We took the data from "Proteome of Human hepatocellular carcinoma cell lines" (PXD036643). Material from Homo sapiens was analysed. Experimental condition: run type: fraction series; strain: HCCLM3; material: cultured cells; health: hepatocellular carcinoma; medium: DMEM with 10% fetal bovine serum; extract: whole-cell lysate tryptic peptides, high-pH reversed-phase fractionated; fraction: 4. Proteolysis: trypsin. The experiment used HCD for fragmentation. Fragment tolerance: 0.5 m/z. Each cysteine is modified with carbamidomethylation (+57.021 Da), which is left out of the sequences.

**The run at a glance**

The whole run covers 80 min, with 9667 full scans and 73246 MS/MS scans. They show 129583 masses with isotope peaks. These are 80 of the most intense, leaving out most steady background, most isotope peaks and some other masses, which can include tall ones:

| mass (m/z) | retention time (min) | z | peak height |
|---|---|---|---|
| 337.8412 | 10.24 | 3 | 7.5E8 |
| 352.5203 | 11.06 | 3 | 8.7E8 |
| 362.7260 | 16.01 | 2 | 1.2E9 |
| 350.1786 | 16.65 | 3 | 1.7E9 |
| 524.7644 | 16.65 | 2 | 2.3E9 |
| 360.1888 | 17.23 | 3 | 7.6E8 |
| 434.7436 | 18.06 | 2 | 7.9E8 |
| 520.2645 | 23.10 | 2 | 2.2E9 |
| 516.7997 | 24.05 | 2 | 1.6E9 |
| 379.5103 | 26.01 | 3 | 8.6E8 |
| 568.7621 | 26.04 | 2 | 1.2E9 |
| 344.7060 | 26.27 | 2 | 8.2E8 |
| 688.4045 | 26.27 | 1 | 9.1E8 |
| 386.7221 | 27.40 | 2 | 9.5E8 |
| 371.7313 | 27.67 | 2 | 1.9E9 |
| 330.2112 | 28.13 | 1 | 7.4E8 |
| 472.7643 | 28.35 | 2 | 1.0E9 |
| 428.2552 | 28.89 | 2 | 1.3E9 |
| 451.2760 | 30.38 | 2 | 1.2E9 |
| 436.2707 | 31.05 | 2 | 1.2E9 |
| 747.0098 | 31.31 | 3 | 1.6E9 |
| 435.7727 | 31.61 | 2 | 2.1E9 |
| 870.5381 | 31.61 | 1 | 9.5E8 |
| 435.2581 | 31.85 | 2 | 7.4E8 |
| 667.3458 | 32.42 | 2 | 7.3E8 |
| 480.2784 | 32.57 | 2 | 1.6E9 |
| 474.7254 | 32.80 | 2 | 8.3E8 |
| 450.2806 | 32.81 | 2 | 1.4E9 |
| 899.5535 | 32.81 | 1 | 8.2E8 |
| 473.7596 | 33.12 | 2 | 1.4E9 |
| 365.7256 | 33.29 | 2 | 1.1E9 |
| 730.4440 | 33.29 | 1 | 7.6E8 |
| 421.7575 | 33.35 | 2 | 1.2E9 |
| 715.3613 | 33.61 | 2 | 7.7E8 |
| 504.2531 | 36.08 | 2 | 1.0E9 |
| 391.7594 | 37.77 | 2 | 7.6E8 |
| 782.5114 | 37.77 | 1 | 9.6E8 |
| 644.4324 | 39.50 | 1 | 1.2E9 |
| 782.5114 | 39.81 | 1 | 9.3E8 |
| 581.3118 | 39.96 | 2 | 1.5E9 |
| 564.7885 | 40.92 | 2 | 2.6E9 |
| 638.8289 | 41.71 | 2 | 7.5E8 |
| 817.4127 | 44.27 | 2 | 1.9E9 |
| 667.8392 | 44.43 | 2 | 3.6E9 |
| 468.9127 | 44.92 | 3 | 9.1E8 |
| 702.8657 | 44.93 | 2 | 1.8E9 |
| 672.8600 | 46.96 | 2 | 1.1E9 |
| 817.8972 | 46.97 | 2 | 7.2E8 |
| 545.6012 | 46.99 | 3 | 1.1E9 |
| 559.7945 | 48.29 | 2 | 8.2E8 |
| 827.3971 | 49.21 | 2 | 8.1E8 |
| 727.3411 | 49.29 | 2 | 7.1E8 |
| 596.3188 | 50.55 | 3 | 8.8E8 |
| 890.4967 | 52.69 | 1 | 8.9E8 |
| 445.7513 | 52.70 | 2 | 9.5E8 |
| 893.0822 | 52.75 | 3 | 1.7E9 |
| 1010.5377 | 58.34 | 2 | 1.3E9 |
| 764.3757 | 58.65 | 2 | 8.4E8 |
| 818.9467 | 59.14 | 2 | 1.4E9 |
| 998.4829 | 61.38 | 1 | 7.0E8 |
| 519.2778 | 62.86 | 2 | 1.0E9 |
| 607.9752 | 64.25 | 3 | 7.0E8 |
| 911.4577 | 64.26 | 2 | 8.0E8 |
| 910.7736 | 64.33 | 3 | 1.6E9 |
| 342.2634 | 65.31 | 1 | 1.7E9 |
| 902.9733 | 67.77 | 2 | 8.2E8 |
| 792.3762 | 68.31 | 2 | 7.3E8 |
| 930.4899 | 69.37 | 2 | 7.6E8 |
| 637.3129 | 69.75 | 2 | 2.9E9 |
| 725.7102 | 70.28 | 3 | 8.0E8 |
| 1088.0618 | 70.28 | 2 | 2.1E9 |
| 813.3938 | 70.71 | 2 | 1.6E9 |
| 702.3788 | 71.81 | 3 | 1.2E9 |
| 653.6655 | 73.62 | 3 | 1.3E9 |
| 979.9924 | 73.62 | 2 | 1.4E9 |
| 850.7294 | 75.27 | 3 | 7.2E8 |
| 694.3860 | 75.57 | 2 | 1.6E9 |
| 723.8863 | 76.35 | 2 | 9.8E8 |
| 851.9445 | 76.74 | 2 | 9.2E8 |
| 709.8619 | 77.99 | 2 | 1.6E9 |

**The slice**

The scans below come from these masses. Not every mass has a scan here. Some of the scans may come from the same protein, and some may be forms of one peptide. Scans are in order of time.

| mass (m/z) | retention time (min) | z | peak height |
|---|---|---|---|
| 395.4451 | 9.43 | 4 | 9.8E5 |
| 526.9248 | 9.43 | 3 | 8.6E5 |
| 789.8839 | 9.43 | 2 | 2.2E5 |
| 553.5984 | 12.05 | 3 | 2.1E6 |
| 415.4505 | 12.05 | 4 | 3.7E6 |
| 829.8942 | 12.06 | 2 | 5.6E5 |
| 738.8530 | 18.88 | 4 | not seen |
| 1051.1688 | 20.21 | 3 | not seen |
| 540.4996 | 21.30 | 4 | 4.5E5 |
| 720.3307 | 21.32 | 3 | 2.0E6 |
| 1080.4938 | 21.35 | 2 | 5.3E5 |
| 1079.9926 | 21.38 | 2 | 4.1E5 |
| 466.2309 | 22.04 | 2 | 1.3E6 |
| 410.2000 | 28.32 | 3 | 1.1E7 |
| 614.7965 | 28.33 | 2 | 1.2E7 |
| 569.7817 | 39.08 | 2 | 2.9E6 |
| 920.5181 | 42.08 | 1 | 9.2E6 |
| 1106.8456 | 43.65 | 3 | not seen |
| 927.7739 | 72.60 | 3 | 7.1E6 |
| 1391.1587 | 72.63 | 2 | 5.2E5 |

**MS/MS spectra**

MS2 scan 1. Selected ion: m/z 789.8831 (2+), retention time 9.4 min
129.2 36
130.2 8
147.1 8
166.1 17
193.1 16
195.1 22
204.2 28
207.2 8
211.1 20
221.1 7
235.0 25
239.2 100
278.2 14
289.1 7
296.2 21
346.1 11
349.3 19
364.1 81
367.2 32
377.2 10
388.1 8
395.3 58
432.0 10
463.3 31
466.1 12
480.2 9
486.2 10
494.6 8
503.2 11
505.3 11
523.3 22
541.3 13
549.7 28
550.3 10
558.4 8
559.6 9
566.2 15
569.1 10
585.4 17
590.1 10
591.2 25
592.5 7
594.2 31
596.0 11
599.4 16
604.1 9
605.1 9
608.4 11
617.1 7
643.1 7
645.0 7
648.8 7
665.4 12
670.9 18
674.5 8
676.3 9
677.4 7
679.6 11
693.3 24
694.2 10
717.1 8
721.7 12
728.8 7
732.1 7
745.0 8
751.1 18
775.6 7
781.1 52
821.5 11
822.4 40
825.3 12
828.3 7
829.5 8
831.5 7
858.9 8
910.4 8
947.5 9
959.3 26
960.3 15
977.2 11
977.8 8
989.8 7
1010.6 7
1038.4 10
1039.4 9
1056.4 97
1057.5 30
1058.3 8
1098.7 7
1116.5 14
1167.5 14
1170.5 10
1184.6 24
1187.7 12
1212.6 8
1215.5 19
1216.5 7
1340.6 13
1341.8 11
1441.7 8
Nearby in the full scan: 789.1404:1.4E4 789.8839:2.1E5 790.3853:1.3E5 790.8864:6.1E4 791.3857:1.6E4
Possible identities:
- HTGVKPHACQVCGK (almost certain)
Peaks accounted for: 129.2 [y1-H2O], 147.1 [y1], 204.2 [y2], 211.1 [a2], 221.1 [b2-H2O], 239.2 [b2], 278.2 [b3-H2O], 296.2 [b3], 346.1 [y3-H2O], 364.1 [y3], 367.2 [a4], 377.2 [b4-H2O], 395.3 [b4], 463.3 [y4], 480.2 [y8²⁺], 505.3 [b5-H2O], 523.3 [b5], 591.2 [y5], 592.5 [a6], 670.9 [y12²⁺], 781.1 [parent-H2O²⁺], 822.4 [y7], 828.3 [b8], 959.3 [y8], 960.3 [y8 M+1], 1056.4 [y9], 1057.5 [y9 M+1], 1098.7 [b10-H2O], 1116.5 [b10], 1184.6 [y10], 1215.5 [b11], 1216.5 [b11 M+1], 1340.6 [y12], 1341.8 [y12 M+1], 1441.7 [y13]

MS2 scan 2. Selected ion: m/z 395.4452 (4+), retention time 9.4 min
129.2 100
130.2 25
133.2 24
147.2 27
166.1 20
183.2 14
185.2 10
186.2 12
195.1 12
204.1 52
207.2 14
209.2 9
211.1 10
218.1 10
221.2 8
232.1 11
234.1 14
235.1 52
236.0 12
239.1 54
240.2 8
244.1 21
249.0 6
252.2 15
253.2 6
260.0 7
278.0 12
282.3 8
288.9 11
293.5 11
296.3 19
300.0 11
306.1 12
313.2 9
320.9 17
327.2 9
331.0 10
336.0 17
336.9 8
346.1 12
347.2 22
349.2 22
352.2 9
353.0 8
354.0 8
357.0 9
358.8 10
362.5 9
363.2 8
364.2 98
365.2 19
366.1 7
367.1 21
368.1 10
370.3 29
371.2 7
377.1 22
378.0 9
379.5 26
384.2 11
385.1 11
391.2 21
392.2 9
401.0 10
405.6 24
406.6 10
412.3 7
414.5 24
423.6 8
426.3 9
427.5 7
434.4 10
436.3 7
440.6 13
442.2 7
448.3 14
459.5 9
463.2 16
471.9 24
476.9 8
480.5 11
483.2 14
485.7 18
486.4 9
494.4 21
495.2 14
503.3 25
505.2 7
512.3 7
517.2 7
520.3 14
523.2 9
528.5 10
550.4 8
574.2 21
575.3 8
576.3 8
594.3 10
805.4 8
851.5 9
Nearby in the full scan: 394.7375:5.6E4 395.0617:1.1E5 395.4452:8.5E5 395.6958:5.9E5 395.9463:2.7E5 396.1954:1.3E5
Same neutral mass as scan 1, in a different charge state and at about the same time. The peaks in common include scan 1's b2, y1, y2, y3, y4 and y8²⁺.
Possible identities:
- HTGVKPHACQVCGK (almost certain)
Peaks accounted for: 129.2 [y1-H2O], 147.2 [y1], 186.2 [y2-H2O], 204.1 [y2], 211.1 [a2], 221.2 [b2-H2O], 239.1 [b2], 347.2 [y3-NH3], 364.2 [y3], 365.2 [y3 M+1], 379.5 [b7²⁺], 463.2 [y4], 480.5 [y8²⁺]

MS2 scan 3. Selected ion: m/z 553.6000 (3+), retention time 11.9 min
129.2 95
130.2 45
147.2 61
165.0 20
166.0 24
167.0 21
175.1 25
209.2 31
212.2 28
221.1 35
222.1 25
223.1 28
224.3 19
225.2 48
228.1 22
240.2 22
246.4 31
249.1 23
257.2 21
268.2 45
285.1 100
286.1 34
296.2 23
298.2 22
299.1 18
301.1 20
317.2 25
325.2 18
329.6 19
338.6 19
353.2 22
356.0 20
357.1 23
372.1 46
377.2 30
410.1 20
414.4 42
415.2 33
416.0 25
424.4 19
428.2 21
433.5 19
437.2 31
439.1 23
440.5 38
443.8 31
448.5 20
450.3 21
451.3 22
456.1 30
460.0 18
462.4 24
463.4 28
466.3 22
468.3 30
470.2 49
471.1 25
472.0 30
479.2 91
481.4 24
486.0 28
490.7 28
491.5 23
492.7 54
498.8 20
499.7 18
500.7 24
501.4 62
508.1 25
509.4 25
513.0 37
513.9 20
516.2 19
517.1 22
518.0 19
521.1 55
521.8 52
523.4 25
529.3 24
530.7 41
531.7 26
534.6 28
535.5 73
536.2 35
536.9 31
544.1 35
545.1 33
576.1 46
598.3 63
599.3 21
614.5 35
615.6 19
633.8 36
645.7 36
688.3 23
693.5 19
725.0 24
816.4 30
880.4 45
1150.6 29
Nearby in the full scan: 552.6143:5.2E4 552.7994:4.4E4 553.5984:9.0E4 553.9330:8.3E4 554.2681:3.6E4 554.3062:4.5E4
Possible identities:
- FHSHPGTHCPSPAVK (almost certain)
Peaks accounted for: 129.2 [y1-H2O], 147.2 [y1], 246.4 [y2], 257.2 [a2], 285.1 [b2], 317.2 [y3], 372.1 [b3], 414.4 [y4], 448.5 [y8²⁺ or b12³⁺], 451.3 [b8²⁺], 472.0 [b13³⁺], 501.4 [y5], 509.4 [b4], 576.1 [y11²⁺], 598.3 [y6], 599.3 [y6 M+1], 1150.6 [y11]

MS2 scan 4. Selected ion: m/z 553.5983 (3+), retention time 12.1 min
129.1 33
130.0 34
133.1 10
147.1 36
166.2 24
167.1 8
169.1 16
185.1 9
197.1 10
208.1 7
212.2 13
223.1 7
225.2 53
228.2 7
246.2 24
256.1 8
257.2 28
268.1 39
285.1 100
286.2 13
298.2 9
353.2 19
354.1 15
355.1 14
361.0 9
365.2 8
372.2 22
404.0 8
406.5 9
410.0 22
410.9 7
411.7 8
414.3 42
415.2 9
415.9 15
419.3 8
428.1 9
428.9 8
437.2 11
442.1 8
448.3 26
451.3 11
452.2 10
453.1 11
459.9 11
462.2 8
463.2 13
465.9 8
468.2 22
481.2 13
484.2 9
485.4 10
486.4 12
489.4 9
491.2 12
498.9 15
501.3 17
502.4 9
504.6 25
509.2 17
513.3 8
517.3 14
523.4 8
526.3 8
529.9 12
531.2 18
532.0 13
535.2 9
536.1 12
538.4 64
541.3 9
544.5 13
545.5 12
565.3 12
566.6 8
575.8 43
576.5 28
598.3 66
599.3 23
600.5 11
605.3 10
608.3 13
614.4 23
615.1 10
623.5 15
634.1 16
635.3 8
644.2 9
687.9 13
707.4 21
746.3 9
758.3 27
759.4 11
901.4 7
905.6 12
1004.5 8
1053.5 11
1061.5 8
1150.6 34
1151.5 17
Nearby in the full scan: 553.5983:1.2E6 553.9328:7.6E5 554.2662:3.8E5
Same precursor as scan 3 and at about the same time. Shared peaks include scan 3's b8²⁺, y1, y2, y4, y5, y6, y11 and y11²⁺.
Possible identities:
- FHSHPGTHCPSPAVK (almost certain)
Peaks accounted for: 129.1 [y1-H2O], 147.1 [y1], 228.2 [y2-H2O], 246.2 [y2], 285.1 [b2], 372.2 [b3], 414.3 [y4], 415.2 [y4 M+1], 451.3 [b8²⁺], 481.2 [a4], 484.2 [y5-NH3], 498.9 [y9²⁺], 501.3 [y5], 509.2 [b4], 531.2 [b9²⁺], 575.8 [y11²⁺], 598.3 [y6], 599.3 [y6 M+1], 614.4 [b11-H2O²⁺], 623.5 [b11²⁺], 644.2 [y12²⁺], 687.9 [y13²⁺], 707.4 [b13²⁺], 758.3 [y7], 759.4 [y7 M+1], 901.4 [b8], 1053.5 [y10], 1061.5 [b9], 1150.6 [y11], 1151.5 [y11 M+1]

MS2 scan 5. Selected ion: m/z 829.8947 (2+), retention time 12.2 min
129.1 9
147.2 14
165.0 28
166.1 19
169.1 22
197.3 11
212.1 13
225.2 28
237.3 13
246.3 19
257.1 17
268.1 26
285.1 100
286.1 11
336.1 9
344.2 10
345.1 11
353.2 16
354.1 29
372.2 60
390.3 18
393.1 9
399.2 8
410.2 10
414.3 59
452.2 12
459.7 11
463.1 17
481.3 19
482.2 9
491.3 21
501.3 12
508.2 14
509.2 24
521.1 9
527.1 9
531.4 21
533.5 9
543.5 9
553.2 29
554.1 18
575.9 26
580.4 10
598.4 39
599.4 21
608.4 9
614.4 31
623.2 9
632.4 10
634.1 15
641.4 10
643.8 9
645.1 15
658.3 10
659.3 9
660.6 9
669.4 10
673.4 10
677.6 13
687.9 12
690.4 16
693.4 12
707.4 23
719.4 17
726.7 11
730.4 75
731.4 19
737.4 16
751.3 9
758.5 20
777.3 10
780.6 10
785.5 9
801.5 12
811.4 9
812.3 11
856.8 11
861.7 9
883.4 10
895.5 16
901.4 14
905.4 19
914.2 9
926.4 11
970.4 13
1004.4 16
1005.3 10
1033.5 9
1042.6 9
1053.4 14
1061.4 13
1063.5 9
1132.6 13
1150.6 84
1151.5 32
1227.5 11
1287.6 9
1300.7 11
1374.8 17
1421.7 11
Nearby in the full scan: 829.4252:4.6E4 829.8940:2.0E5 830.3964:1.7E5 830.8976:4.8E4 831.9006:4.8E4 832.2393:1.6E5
The same neutral mass as scan 4, at another charge and at about the same time. Shared peaks include that scan's y4, y5, y6, y7, y10, y11, y11²⁺ and y13²⁺.
Possible identities:
- FHSHPGTHCPSPAVK (almost certain)
Peaks accounted for: 129.1 [y1-H2O], 147.2 [y1], 246.3 [y2], 257.1 [a2], 285.1 [b2], 344.2 [a3], 354.1 [b3-H2O], 372.2 [b3], 414.3 [y4], 481.3 [a4], 491.3 [b4-H2O], 501.3 [y5], 509.2 [b4], 575.9 [y11²⁺], 580.4 [y6-H2O], 598.4 [y6], 599.4 [y6 M+1], 614.4 [b11-H2O²⁺], 687.9 [y13²⁺], 758.5 [y7], 883.4 [b8-H2O], 895.5 [y8], 901.4 [b8], 1053.4 [y10], 1061.4 [b9], 1150.6 [y11], 1151.5 [y11 M+1], 1227.5 [b11-H2O], 1287.6 [y12]

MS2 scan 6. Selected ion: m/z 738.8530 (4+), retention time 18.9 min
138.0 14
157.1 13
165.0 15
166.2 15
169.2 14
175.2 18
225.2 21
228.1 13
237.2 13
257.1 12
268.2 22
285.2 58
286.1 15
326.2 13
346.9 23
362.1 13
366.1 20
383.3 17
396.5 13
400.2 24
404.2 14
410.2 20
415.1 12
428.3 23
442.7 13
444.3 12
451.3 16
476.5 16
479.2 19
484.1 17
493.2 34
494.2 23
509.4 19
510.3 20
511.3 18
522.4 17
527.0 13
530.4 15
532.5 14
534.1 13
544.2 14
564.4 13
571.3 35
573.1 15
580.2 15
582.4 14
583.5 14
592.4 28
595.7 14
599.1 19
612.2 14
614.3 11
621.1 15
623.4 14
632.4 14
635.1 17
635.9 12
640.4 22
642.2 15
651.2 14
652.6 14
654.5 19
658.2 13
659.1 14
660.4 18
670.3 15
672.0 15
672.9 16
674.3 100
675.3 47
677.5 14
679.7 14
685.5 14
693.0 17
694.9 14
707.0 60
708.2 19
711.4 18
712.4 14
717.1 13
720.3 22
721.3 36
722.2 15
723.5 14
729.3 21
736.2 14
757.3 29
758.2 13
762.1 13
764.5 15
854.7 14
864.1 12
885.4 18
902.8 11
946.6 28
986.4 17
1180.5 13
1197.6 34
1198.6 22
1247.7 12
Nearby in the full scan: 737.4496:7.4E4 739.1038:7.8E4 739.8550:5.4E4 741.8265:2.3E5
Against scan 4, this peptide measures about 1293.61 Da heavier. Recurring here: scan 4's b2, b8²⁺, b11²⁺ and b13²⁺.
Possible identities:
- FHSHPGTHCPSPAVKDPNTQSVGNPQR (almost certain)
Peaks accounted for: 157.1 [y1-H2O], 175.2 [y1], 257.1 [a2], 285.2 [b2], 400.2 [y3], 451.3 [b8²⁺], 571.3 [y5], 623.4 [b11²⁺], 670.3 [y6], 672.0 [b12²⁺], 707.0 [b13²⁺], 721.3 [y13²⁺], 757.3 [y7], 758.2 [y7 M+1], 854.7 [y16²⁺], 885.4 [y8], 946.6 [y18²⁺], 986.4 [y9], 1197.6 [y11], 1198.6 [y11 M+1]

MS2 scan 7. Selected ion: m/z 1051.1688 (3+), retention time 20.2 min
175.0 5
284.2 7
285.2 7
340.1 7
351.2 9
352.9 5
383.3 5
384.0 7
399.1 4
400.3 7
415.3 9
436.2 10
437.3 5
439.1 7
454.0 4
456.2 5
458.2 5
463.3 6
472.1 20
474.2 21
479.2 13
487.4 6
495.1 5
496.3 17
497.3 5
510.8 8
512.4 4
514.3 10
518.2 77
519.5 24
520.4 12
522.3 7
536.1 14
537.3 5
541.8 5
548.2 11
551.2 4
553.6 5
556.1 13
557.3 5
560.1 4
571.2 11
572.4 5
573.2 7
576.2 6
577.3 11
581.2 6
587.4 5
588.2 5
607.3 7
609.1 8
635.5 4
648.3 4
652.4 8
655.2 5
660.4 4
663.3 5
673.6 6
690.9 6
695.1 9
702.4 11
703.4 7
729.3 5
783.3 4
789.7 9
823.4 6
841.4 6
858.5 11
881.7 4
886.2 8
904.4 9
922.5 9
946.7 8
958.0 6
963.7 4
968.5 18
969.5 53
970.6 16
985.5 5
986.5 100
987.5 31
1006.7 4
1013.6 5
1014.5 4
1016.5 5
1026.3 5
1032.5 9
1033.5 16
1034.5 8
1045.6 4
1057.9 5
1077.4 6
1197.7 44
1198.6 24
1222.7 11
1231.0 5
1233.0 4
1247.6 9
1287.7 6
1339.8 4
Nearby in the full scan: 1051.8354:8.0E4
Against scan 6, this peptide measures about 199.10 Da heavier. The peaks in common include scan 6's y3, y9, y11 and y18²⁺.
Possible identities:
- QAFHSHPGTHCPSPAVKDPNTQSVGNPQR (highly likely)
Peaks accounted for: 285.2 [y2-H2O], 383.3 [y3-NH3], 400.3 [y3], 496.3 [y4-H2O], 514.3 [y4], 571.2 [b5 or y5], 946.7 [y18²⁺], 968.5 [y9-H2O], 986.5 [y9], 987.5 [y9 M+1], 1197.7 [y11], 1198.6 [y11 M+1], 1222.7 [y23²⁺]

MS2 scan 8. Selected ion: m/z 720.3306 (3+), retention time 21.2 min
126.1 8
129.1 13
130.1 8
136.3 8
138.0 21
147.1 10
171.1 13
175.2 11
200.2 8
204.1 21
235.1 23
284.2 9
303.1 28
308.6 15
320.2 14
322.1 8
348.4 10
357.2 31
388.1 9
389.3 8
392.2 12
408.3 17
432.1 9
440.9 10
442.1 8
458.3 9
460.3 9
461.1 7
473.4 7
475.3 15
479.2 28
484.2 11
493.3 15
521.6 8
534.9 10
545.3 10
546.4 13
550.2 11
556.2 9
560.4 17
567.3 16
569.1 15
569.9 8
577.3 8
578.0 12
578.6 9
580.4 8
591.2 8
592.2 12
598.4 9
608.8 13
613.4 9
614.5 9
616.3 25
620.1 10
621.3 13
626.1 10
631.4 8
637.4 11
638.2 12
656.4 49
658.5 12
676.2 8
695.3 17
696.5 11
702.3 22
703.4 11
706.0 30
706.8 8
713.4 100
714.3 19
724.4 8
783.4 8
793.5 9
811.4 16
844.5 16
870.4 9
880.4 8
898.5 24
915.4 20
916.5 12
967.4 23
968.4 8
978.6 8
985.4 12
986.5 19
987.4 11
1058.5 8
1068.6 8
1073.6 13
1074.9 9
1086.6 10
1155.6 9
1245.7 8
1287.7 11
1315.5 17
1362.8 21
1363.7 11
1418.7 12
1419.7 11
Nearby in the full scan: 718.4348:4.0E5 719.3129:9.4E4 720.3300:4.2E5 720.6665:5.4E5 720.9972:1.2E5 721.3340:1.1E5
Possible identities:
- YRPGYSSSSTSAAMPHSSSAK (almost certain)
Peaks accounted for: 129.1 [y1-H2O], 147.1 [y1], 320.2 [b2], 357.2 [y7²⁺], 392.2 [y4], 458.3 [y9²⁺], 479.2 [y5], 493.3 [b9²⁺], 534.9 [b10-H2O²⁺], 616.3 [y6], 631.4 [y13²⁺], 637.4 [b5], 658.5 [b13²⁺], 713.4 [y7], 714.3 [y7 M+1], 724.4 [b6], 783.4 [a7], 811.4 [b7], 844.5 [y8], 870.4 [a8], 880.4 [b8-H2O], 915.4 [y9], 916.5 [y9 M+1], 967.4 [b9-H2O], 985.4 [b9], 986.5 [y10], 987.4 [y10 M+1], 1058.5 [a10], 1068.6 [b10-H2O], 1073.6 [y11], 1086.6 [b10], 1155.6 [b11-H2O], 1315.5 [b13]

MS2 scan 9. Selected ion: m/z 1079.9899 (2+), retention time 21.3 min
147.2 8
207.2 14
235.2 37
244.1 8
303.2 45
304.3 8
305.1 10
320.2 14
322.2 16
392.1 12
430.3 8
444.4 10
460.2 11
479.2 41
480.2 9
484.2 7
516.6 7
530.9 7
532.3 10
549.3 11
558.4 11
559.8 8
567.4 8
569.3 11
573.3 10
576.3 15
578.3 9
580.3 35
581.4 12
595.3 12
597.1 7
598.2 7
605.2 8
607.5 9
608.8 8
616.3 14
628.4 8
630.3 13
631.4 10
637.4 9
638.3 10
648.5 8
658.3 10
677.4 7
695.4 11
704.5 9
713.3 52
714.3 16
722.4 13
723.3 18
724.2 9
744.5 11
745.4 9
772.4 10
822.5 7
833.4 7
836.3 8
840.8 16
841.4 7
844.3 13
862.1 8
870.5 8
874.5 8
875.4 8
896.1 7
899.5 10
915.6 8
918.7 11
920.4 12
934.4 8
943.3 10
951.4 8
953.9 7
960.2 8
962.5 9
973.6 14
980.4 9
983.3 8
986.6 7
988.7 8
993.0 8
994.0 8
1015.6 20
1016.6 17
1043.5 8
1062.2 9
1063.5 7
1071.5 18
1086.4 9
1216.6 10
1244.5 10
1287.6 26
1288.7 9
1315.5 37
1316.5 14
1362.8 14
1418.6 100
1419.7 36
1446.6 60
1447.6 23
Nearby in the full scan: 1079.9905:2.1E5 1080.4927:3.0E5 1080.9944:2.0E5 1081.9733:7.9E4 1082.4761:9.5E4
Same neutral mass as scan 8, at another charge and at about the same time. The peaks in common include scan 8's b10, b13, y1, y4, y5, y6, y7 and y8.
Possible identities:
- YRPGYSSSSTSAAMPHSSSAK (almost certain)
Peaks accounted for: 147.2 [y1], 303.2 [b2-NH3], 305.1 [y3], 320.2 [b2], 392.1 [y4], 479.2 [y5], 480.2 [y5 M+1], 616.3 [y6], 637.4 [b5], 695.4 [y7-H2O], 713.3 [y7], 714.3 [y7 M+1], 844.3 [y8], 920.4 [y19²⁺], 1086.4 [b10], 1244.5 [b12], 1315.5 [b13], 1316.5 [b13 M+1], 1418.6 [y15-NH3 or a14], 1446.6 [b14], 1447.6 [b14 M+1]

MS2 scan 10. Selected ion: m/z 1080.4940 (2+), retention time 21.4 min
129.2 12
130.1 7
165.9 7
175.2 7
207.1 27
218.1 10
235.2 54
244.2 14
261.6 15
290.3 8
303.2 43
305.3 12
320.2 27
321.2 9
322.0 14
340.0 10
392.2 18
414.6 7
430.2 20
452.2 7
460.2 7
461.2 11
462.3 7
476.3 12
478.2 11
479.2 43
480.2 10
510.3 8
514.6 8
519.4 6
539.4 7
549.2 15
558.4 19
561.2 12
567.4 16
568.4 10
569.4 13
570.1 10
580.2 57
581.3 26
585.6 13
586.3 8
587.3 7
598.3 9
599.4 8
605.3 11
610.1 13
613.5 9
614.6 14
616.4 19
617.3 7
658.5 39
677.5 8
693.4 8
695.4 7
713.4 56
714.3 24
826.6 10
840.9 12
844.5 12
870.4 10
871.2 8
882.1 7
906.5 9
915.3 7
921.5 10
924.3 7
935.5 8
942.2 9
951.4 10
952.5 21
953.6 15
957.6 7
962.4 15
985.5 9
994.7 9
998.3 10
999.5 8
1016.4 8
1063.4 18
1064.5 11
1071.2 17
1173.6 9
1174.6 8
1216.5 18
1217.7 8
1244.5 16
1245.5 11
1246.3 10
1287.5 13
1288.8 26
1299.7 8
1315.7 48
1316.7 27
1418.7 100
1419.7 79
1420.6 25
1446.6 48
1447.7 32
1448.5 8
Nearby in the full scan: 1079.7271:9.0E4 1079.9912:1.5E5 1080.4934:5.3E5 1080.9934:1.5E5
Possible identities:
- YRPGYSSSSTSAAMPHSSSAK with an M+1 precursor (almost certain)
Peaks accounted for: 129.2 [y1-H2O], 218.1 [y2], 303.2 [b2-NH3], 305.3 [y3], 320.2 [b2], 392.2 [y4], 479.2 [y5], 480.2 [y5 M+1], 598.3 [y6-H2O], 616.4 [y6], 617.3 [y6 M+1], 658.5 [b13²⁺], 695.4 [y7-H2O], 713.4 [y7], 714.3 [y7 M+1], 844.5 [y8], 870.4 [a8], 957.6 [a9], 985.5 [b9], 1071.2 [parent-H2O²⁺], 1173.6 [b11], 1216.5 [a12], 1244.5 [b12], 1245.5 [b12 M+1], 1315.7 [b13], 1316.7 [b13 M+1], 1418.7 [y15-NH3 or a14], 1446.6 [b14], 1447.7 [b14 M+1]

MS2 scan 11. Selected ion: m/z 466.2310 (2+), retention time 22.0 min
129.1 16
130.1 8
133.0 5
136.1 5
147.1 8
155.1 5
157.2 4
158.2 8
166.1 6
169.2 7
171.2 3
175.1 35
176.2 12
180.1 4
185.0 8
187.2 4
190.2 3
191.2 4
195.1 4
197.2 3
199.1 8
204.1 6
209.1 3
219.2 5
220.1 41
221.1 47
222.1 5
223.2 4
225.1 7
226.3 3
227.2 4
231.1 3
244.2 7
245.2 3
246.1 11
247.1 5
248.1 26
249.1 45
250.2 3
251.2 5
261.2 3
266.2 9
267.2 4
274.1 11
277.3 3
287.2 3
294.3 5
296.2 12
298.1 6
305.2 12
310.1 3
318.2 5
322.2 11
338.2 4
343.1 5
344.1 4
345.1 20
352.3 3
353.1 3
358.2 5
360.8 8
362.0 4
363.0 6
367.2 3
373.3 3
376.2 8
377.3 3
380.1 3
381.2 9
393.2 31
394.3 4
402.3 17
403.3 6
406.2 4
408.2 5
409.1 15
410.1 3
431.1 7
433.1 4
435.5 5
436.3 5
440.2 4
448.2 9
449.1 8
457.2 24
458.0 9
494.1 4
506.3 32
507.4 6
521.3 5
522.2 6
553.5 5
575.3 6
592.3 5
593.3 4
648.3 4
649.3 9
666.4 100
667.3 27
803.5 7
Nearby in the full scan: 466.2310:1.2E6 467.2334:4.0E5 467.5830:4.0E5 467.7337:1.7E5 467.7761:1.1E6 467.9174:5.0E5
Possible identities:
- QHCLAFR (almost certain)
Peaks accounted for: 157.2 [y1-H2O], 158.2 [y1-NH3], 175.1 [y1], 248.1 [b2-H2O], 249.1 [b2-NH3], 266.2 [b2], 305.2 [y2-NH3], 322.2 [y2], 376.2 [y3-NH3], 393.2 [y3], 394.3 [y3 M+1], 402.3 [y6²⁺], 408.2 [b3-H2O], 409.1 [b3-NH3], 410.1 [b3-NH3 M+1], 457.2 [parent-H2O²⁺], 506.3 [y4], 507.4 [y4 M+1], 521.3 [b4-H2O], 522.2 [b4-NH3], 592.3 [b5-H2O], 649.3 [y5-NH3], 666.4 [y5], 667.3 [y5 M+1], 803.5 [y6]

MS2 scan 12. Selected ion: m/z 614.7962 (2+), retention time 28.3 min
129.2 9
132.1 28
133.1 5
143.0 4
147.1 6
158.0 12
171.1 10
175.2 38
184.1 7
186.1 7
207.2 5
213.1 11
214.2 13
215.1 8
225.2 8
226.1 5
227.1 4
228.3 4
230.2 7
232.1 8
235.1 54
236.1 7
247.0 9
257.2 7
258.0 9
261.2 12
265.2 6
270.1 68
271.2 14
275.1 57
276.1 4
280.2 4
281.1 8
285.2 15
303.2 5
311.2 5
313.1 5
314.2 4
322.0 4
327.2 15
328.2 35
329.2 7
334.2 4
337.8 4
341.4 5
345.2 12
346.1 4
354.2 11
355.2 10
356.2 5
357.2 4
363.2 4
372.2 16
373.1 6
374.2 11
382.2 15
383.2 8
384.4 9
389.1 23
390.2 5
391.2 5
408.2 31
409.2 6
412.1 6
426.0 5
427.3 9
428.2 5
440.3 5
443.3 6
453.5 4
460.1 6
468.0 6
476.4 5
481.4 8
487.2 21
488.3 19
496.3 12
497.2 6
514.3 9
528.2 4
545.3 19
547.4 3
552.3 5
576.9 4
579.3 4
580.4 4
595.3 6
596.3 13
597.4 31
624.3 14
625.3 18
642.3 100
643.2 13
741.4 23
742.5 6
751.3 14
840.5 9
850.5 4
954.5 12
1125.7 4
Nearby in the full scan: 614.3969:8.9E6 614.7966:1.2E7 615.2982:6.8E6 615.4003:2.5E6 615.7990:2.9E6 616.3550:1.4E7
Possible identities:
- NCNVVPHFNK (almost certain)
Peaks accounted for: 147.1 [y1], 247.0 [a2], 257.2 [b2-H2O], 258.0 [b2-NH3], 261.2 [y2], 275.1 [b2], 372.2 [b3-NH3], 373.1 [b3-NH3 M+1], 389.1 [b3], 391.2 [y3-NH3], 408.2 [y3], 409.2 [y3 M+1], 460.1 [a4], 545.3 [y4], 624.3 [y5-H2O], 625.3 [y5-NH3], 642.3 [y5], 643.2 [y5 M+1], 741.4 [y6], 742.5 [y6 M+1], 840.5 [y7], 954.5 [y8]

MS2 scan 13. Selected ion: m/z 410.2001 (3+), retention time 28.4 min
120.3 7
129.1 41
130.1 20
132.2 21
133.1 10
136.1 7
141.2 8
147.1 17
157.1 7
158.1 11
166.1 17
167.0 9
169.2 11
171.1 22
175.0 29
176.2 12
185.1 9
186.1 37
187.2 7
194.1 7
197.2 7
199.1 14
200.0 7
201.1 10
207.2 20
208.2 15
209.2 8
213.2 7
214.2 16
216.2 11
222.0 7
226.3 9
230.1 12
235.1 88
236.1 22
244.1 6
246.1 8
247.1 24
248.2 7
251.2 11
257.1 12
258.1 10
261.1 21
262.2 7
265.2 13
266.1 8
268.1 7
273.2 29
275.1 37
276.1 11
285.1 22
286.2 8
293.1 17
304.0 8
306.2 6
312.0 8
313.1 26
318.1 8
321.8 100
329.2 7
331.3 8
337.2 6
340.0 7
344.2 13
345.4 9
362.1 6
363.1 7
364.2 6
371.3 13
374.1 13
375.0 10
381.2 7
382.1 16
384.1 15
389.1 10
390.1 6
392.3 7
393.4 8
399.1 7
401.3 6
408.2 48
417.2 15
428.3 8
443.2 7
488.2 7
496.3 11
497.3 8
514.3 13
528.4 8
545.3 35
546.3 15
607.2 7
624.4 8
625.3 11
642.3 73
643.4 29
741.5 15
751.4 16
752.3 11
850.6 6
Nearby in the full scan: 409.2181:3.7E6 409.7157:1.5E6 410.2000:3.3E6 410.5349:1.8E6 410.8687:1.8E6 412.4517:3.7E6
The same neutral mass as scan 12, at another charge and at about the same time. Shared peaks include that scan's b2, b3, y1, y2, y3, y4 and y5.
Possible identities:
- NCNVVPHFNK (almost certain)
Peaks accounted for: 129.1 [y1-H2O], 147.1 [y1], 244.1 [y2-NH3], 261.1 [y2], 275.1 [b2], 321.8 [y5²⁺], 371.3 [y6²⁺], 389.1 [b3], 408.2 [y3], 488.2 [b4], 545.3 [y4], 546.3 [y4 M+1], 642.3 [y5], 643.4 [y5 M+1]

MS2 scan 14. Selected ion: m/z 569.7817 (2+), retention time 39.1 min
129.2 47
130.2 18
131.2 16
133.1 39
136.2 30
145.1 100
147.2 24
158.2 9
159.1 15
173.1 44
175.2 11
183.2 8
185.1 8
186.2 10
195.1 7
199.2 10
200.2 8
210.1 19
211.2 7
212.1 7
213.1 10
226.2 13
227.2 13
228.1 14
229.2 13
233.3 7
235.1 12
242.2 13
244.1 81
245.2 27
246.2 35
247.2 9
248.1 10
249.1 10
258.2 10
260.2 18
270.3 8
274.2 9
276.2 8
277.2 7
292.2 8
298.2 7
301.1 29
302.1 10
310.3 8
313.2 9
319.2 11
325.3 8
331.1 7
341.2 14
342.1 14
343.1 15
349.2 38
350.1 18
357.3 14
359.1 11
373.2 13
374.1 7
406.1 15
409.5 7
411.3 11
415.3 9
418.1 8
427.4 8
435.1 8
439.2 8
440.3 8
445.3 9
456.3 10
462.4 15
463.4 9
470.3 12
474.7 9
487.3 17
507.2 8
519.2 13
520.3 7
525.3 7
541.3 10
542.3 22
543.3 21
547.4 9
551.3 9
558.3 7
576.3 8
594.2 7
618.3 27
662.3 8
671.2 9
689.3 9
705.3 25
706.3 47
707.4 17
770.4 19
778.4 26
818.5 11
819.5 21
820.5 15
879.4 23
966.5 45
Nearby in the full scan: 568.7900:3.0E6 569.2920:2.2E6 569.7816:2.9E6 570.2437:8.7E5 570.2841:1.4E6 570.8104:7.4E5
Possible identities:
- TASTCMNLLK (almost certain)
Peaks accounted for: 129.2 [y1-H2O], 145.1 [a2], 147.2 [y1], 173.1 [b2], 242.2 [y2-H2O or b3-H2O], 260.2 [y2 or b3], 343.1 [b4-H2O], 373.2 [y3], 440.3 [y7²⁺], 470.3 [y4-NH3], 487.3 [y4], 618.3 [y5], 778.4 [y6], 879.4 [y7 or b8], 966.5 [y8]

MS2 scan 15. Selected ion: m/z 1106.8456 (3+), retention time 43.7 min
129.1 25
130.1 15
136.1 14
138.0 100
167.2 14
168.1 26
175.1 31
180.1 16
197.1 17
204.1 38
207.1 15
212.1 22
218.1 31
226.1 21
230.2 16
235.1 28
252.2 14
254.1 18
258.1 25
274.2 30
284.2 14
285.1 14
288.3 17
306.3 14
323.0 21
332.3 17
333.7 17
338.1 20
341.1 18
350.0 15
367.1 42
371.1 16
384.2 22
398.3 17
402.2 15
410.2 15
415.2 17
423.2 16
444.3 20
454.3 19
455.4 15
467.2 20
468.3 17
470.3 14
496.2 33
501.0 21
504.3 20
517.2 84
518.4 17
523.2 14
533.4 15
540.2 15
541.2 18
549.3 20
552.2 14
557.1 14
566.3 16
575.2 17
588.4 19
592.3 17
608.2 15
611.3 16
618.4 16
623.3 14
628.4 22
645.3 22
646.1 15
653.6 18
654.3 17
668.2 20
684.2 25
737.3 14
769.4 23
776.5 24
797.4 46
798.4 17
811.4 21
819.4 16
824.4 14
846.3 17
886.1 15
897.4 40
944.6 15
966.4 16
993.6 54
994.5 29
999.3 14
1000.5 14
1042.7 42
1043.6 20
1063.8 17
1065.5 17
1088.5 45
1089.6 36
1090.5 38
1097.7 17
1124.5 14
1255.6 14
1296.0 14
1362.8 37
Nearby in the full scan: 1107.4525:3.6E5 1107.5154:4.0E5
Possible identities:
- TQHSSLDQSSPPQSGVSTSYNHPVLGMYDAK (almost certain)
Peaks accounted for: 129.1 [y1-H2O], 136.1 [imm Y], 212.1 [b2-H2O], 218.1 [y2], 230.2 [b2], 367.1 [b3], 454.3 [b4], 496.2 [y4], 523.2 [b5-H2O], 541.2 [b5], 654.3 [b6], 684.2 [y6], 769.4 [b7 or b15²⁺], 797.4 [y7], 798.4 [y7 M+1], 897.4 [b8], 966.4 [b9-H2O], 993.6 [y9], 994.5 [y9 M+1], 1124.5 [y21²⁺]

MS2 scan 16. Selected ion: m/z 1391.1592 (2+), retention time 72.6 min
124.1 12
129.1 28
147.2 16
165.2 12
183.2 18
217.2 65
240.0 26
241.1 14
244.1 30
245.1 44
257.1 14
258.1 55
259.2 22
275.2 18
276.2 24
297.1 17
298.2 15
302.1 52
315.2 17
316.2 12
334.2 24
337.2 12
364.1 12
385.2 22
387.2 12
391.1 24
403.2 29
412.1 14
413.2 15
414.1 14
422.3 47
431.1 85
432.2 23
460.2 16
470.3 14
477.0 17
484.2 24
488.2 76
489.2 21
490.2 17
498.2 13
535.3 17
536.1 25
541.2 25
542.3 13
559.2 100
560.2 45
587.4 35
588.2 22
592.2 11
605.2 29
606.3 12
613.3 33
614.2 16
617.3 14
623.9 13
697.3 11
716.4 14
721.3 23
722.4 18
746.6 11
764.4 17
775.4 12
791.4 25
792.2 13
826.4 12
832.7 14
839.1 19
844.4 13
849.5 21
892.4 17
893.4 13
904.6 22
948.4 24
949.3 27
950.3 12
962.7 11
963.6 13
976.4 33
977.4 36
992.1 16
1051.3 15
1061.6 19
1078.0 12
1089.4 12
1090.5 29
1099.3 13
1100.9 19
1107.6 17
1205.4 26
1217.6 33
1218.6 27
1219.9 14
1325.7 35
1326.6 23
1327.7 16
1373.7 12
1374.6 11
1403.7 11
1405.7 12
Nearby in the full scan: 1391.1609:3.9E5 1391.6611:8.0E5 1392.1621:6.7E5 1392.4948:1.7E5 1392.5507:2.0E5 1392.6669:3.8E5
Possible identities:
- EQPFGEGVPLDGDDPEHIQWIFQK (almost certain)
Peaks accounted for: 129.1 [y1-H2O], 147.2 [y1], 240.0 [b2-H2O], 257.1 [y2-H2O], 258.1 [b2], 275.2 [y2], 337.2 [b3-H2O], 422.3 [y3], 484.2 [b4-H2O], 535.3 [y4], 541.2 [b5-H2O], 559.2 [b5], 560.2 [b5 M+1], 721.3 [y5], 826.4 [b8-H2O], 844.4 [b8], 849.5 [y6], 962.7 [y7], 1325.7 [y10], 1326.6 [y10 M+1]

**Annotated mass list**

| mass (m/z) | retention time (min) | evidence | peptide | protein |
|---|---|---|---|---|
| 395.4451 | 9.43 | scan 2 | HTGVKPHACQVCGK | ZBTB11 |
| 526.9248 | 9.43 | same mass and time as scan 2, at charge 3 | HTGVKPHACQVCGK | ZBTB11 |
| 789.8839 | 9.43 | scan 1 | HTGVKPHACQVCGK | ZBTB11 |
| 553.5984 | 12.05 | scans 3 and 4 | FHSHPGTHCPSPAVK | ERAL1 |
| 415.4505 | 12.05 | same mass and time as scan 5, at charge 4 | FHSHPGTHCPSPAVK | ERAL1 |
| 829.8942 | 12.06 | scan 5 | FHSHPGTHCPSPAVK | ERAL1 |
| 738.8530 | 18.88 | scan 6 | FHSHPGTHCPSPAVKDPNTQSVGNPQR | ERAL1 |
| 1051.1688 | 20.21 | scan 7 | QAFHSHPGTHCPSPAVKDPNTQSVGNPQR | ERAL1 |
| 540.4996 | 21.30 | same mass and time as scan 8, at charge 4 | YRPGYSSSSTSAAMPHSSSAK | ZDHHC5 |
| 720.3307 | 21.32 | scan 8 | YRPGYSSSSTSAAMPHSSSAK | ZDHHC5 |
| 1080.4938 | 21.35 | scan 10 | YRPGYSSSSTSAAMPHSSSAK with an M+1 precursor | ZDHHC5 |
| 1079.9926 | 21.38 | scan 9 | YRPGYSSSSTSAAMPHSSSAK | ZDHHC5 |
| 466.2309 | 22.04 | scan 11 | QHCLAFR | UBE3C |
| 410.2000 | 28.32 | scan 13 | NCNVVPHFNK | UBA3 |
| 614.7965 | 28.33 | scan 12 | NCNVVPHFNK | UBA3 |
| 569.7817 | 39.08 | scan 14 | TASTCMNLLK | UBE3C |
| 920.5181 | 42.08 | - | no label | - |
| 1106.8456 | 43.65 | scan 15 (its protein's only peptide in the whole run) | TQHSSLDQSSPPQSGVSTSYNHPVLGMYDAK | HDAC4 (rests on one peptide) |
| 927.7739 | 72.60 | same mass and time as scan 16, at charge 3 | EQPFGEGVPLDGDDPEHIQWIFQK | UBA3 |
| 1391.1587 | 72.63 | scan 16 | EQPFGEGVPLDGDDPEHIQWIFQK | UBA3 |

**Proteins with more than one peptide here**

- Scans 3, 4, 5, 6 and 7: 3 peptides of GTPase Era, mitochondrial (ERAL1, O75616). These scans cover residues 268-296 of its 437 residues.
- Scans 11 and 14: 2 peptides of Ubiquitin-protein ligase E3C (UBE3C, Q15386). These scans cover residues 934-940 and 1047-1056 of its 1083 residues.
- Scans 12, 13 and 16: 2 peptides of NEDD8-activating enzyme E1 catalytic subunit (UBA3, Q8TBC4). These scans cover residues 138-147 and 261-284 of its 463 residues.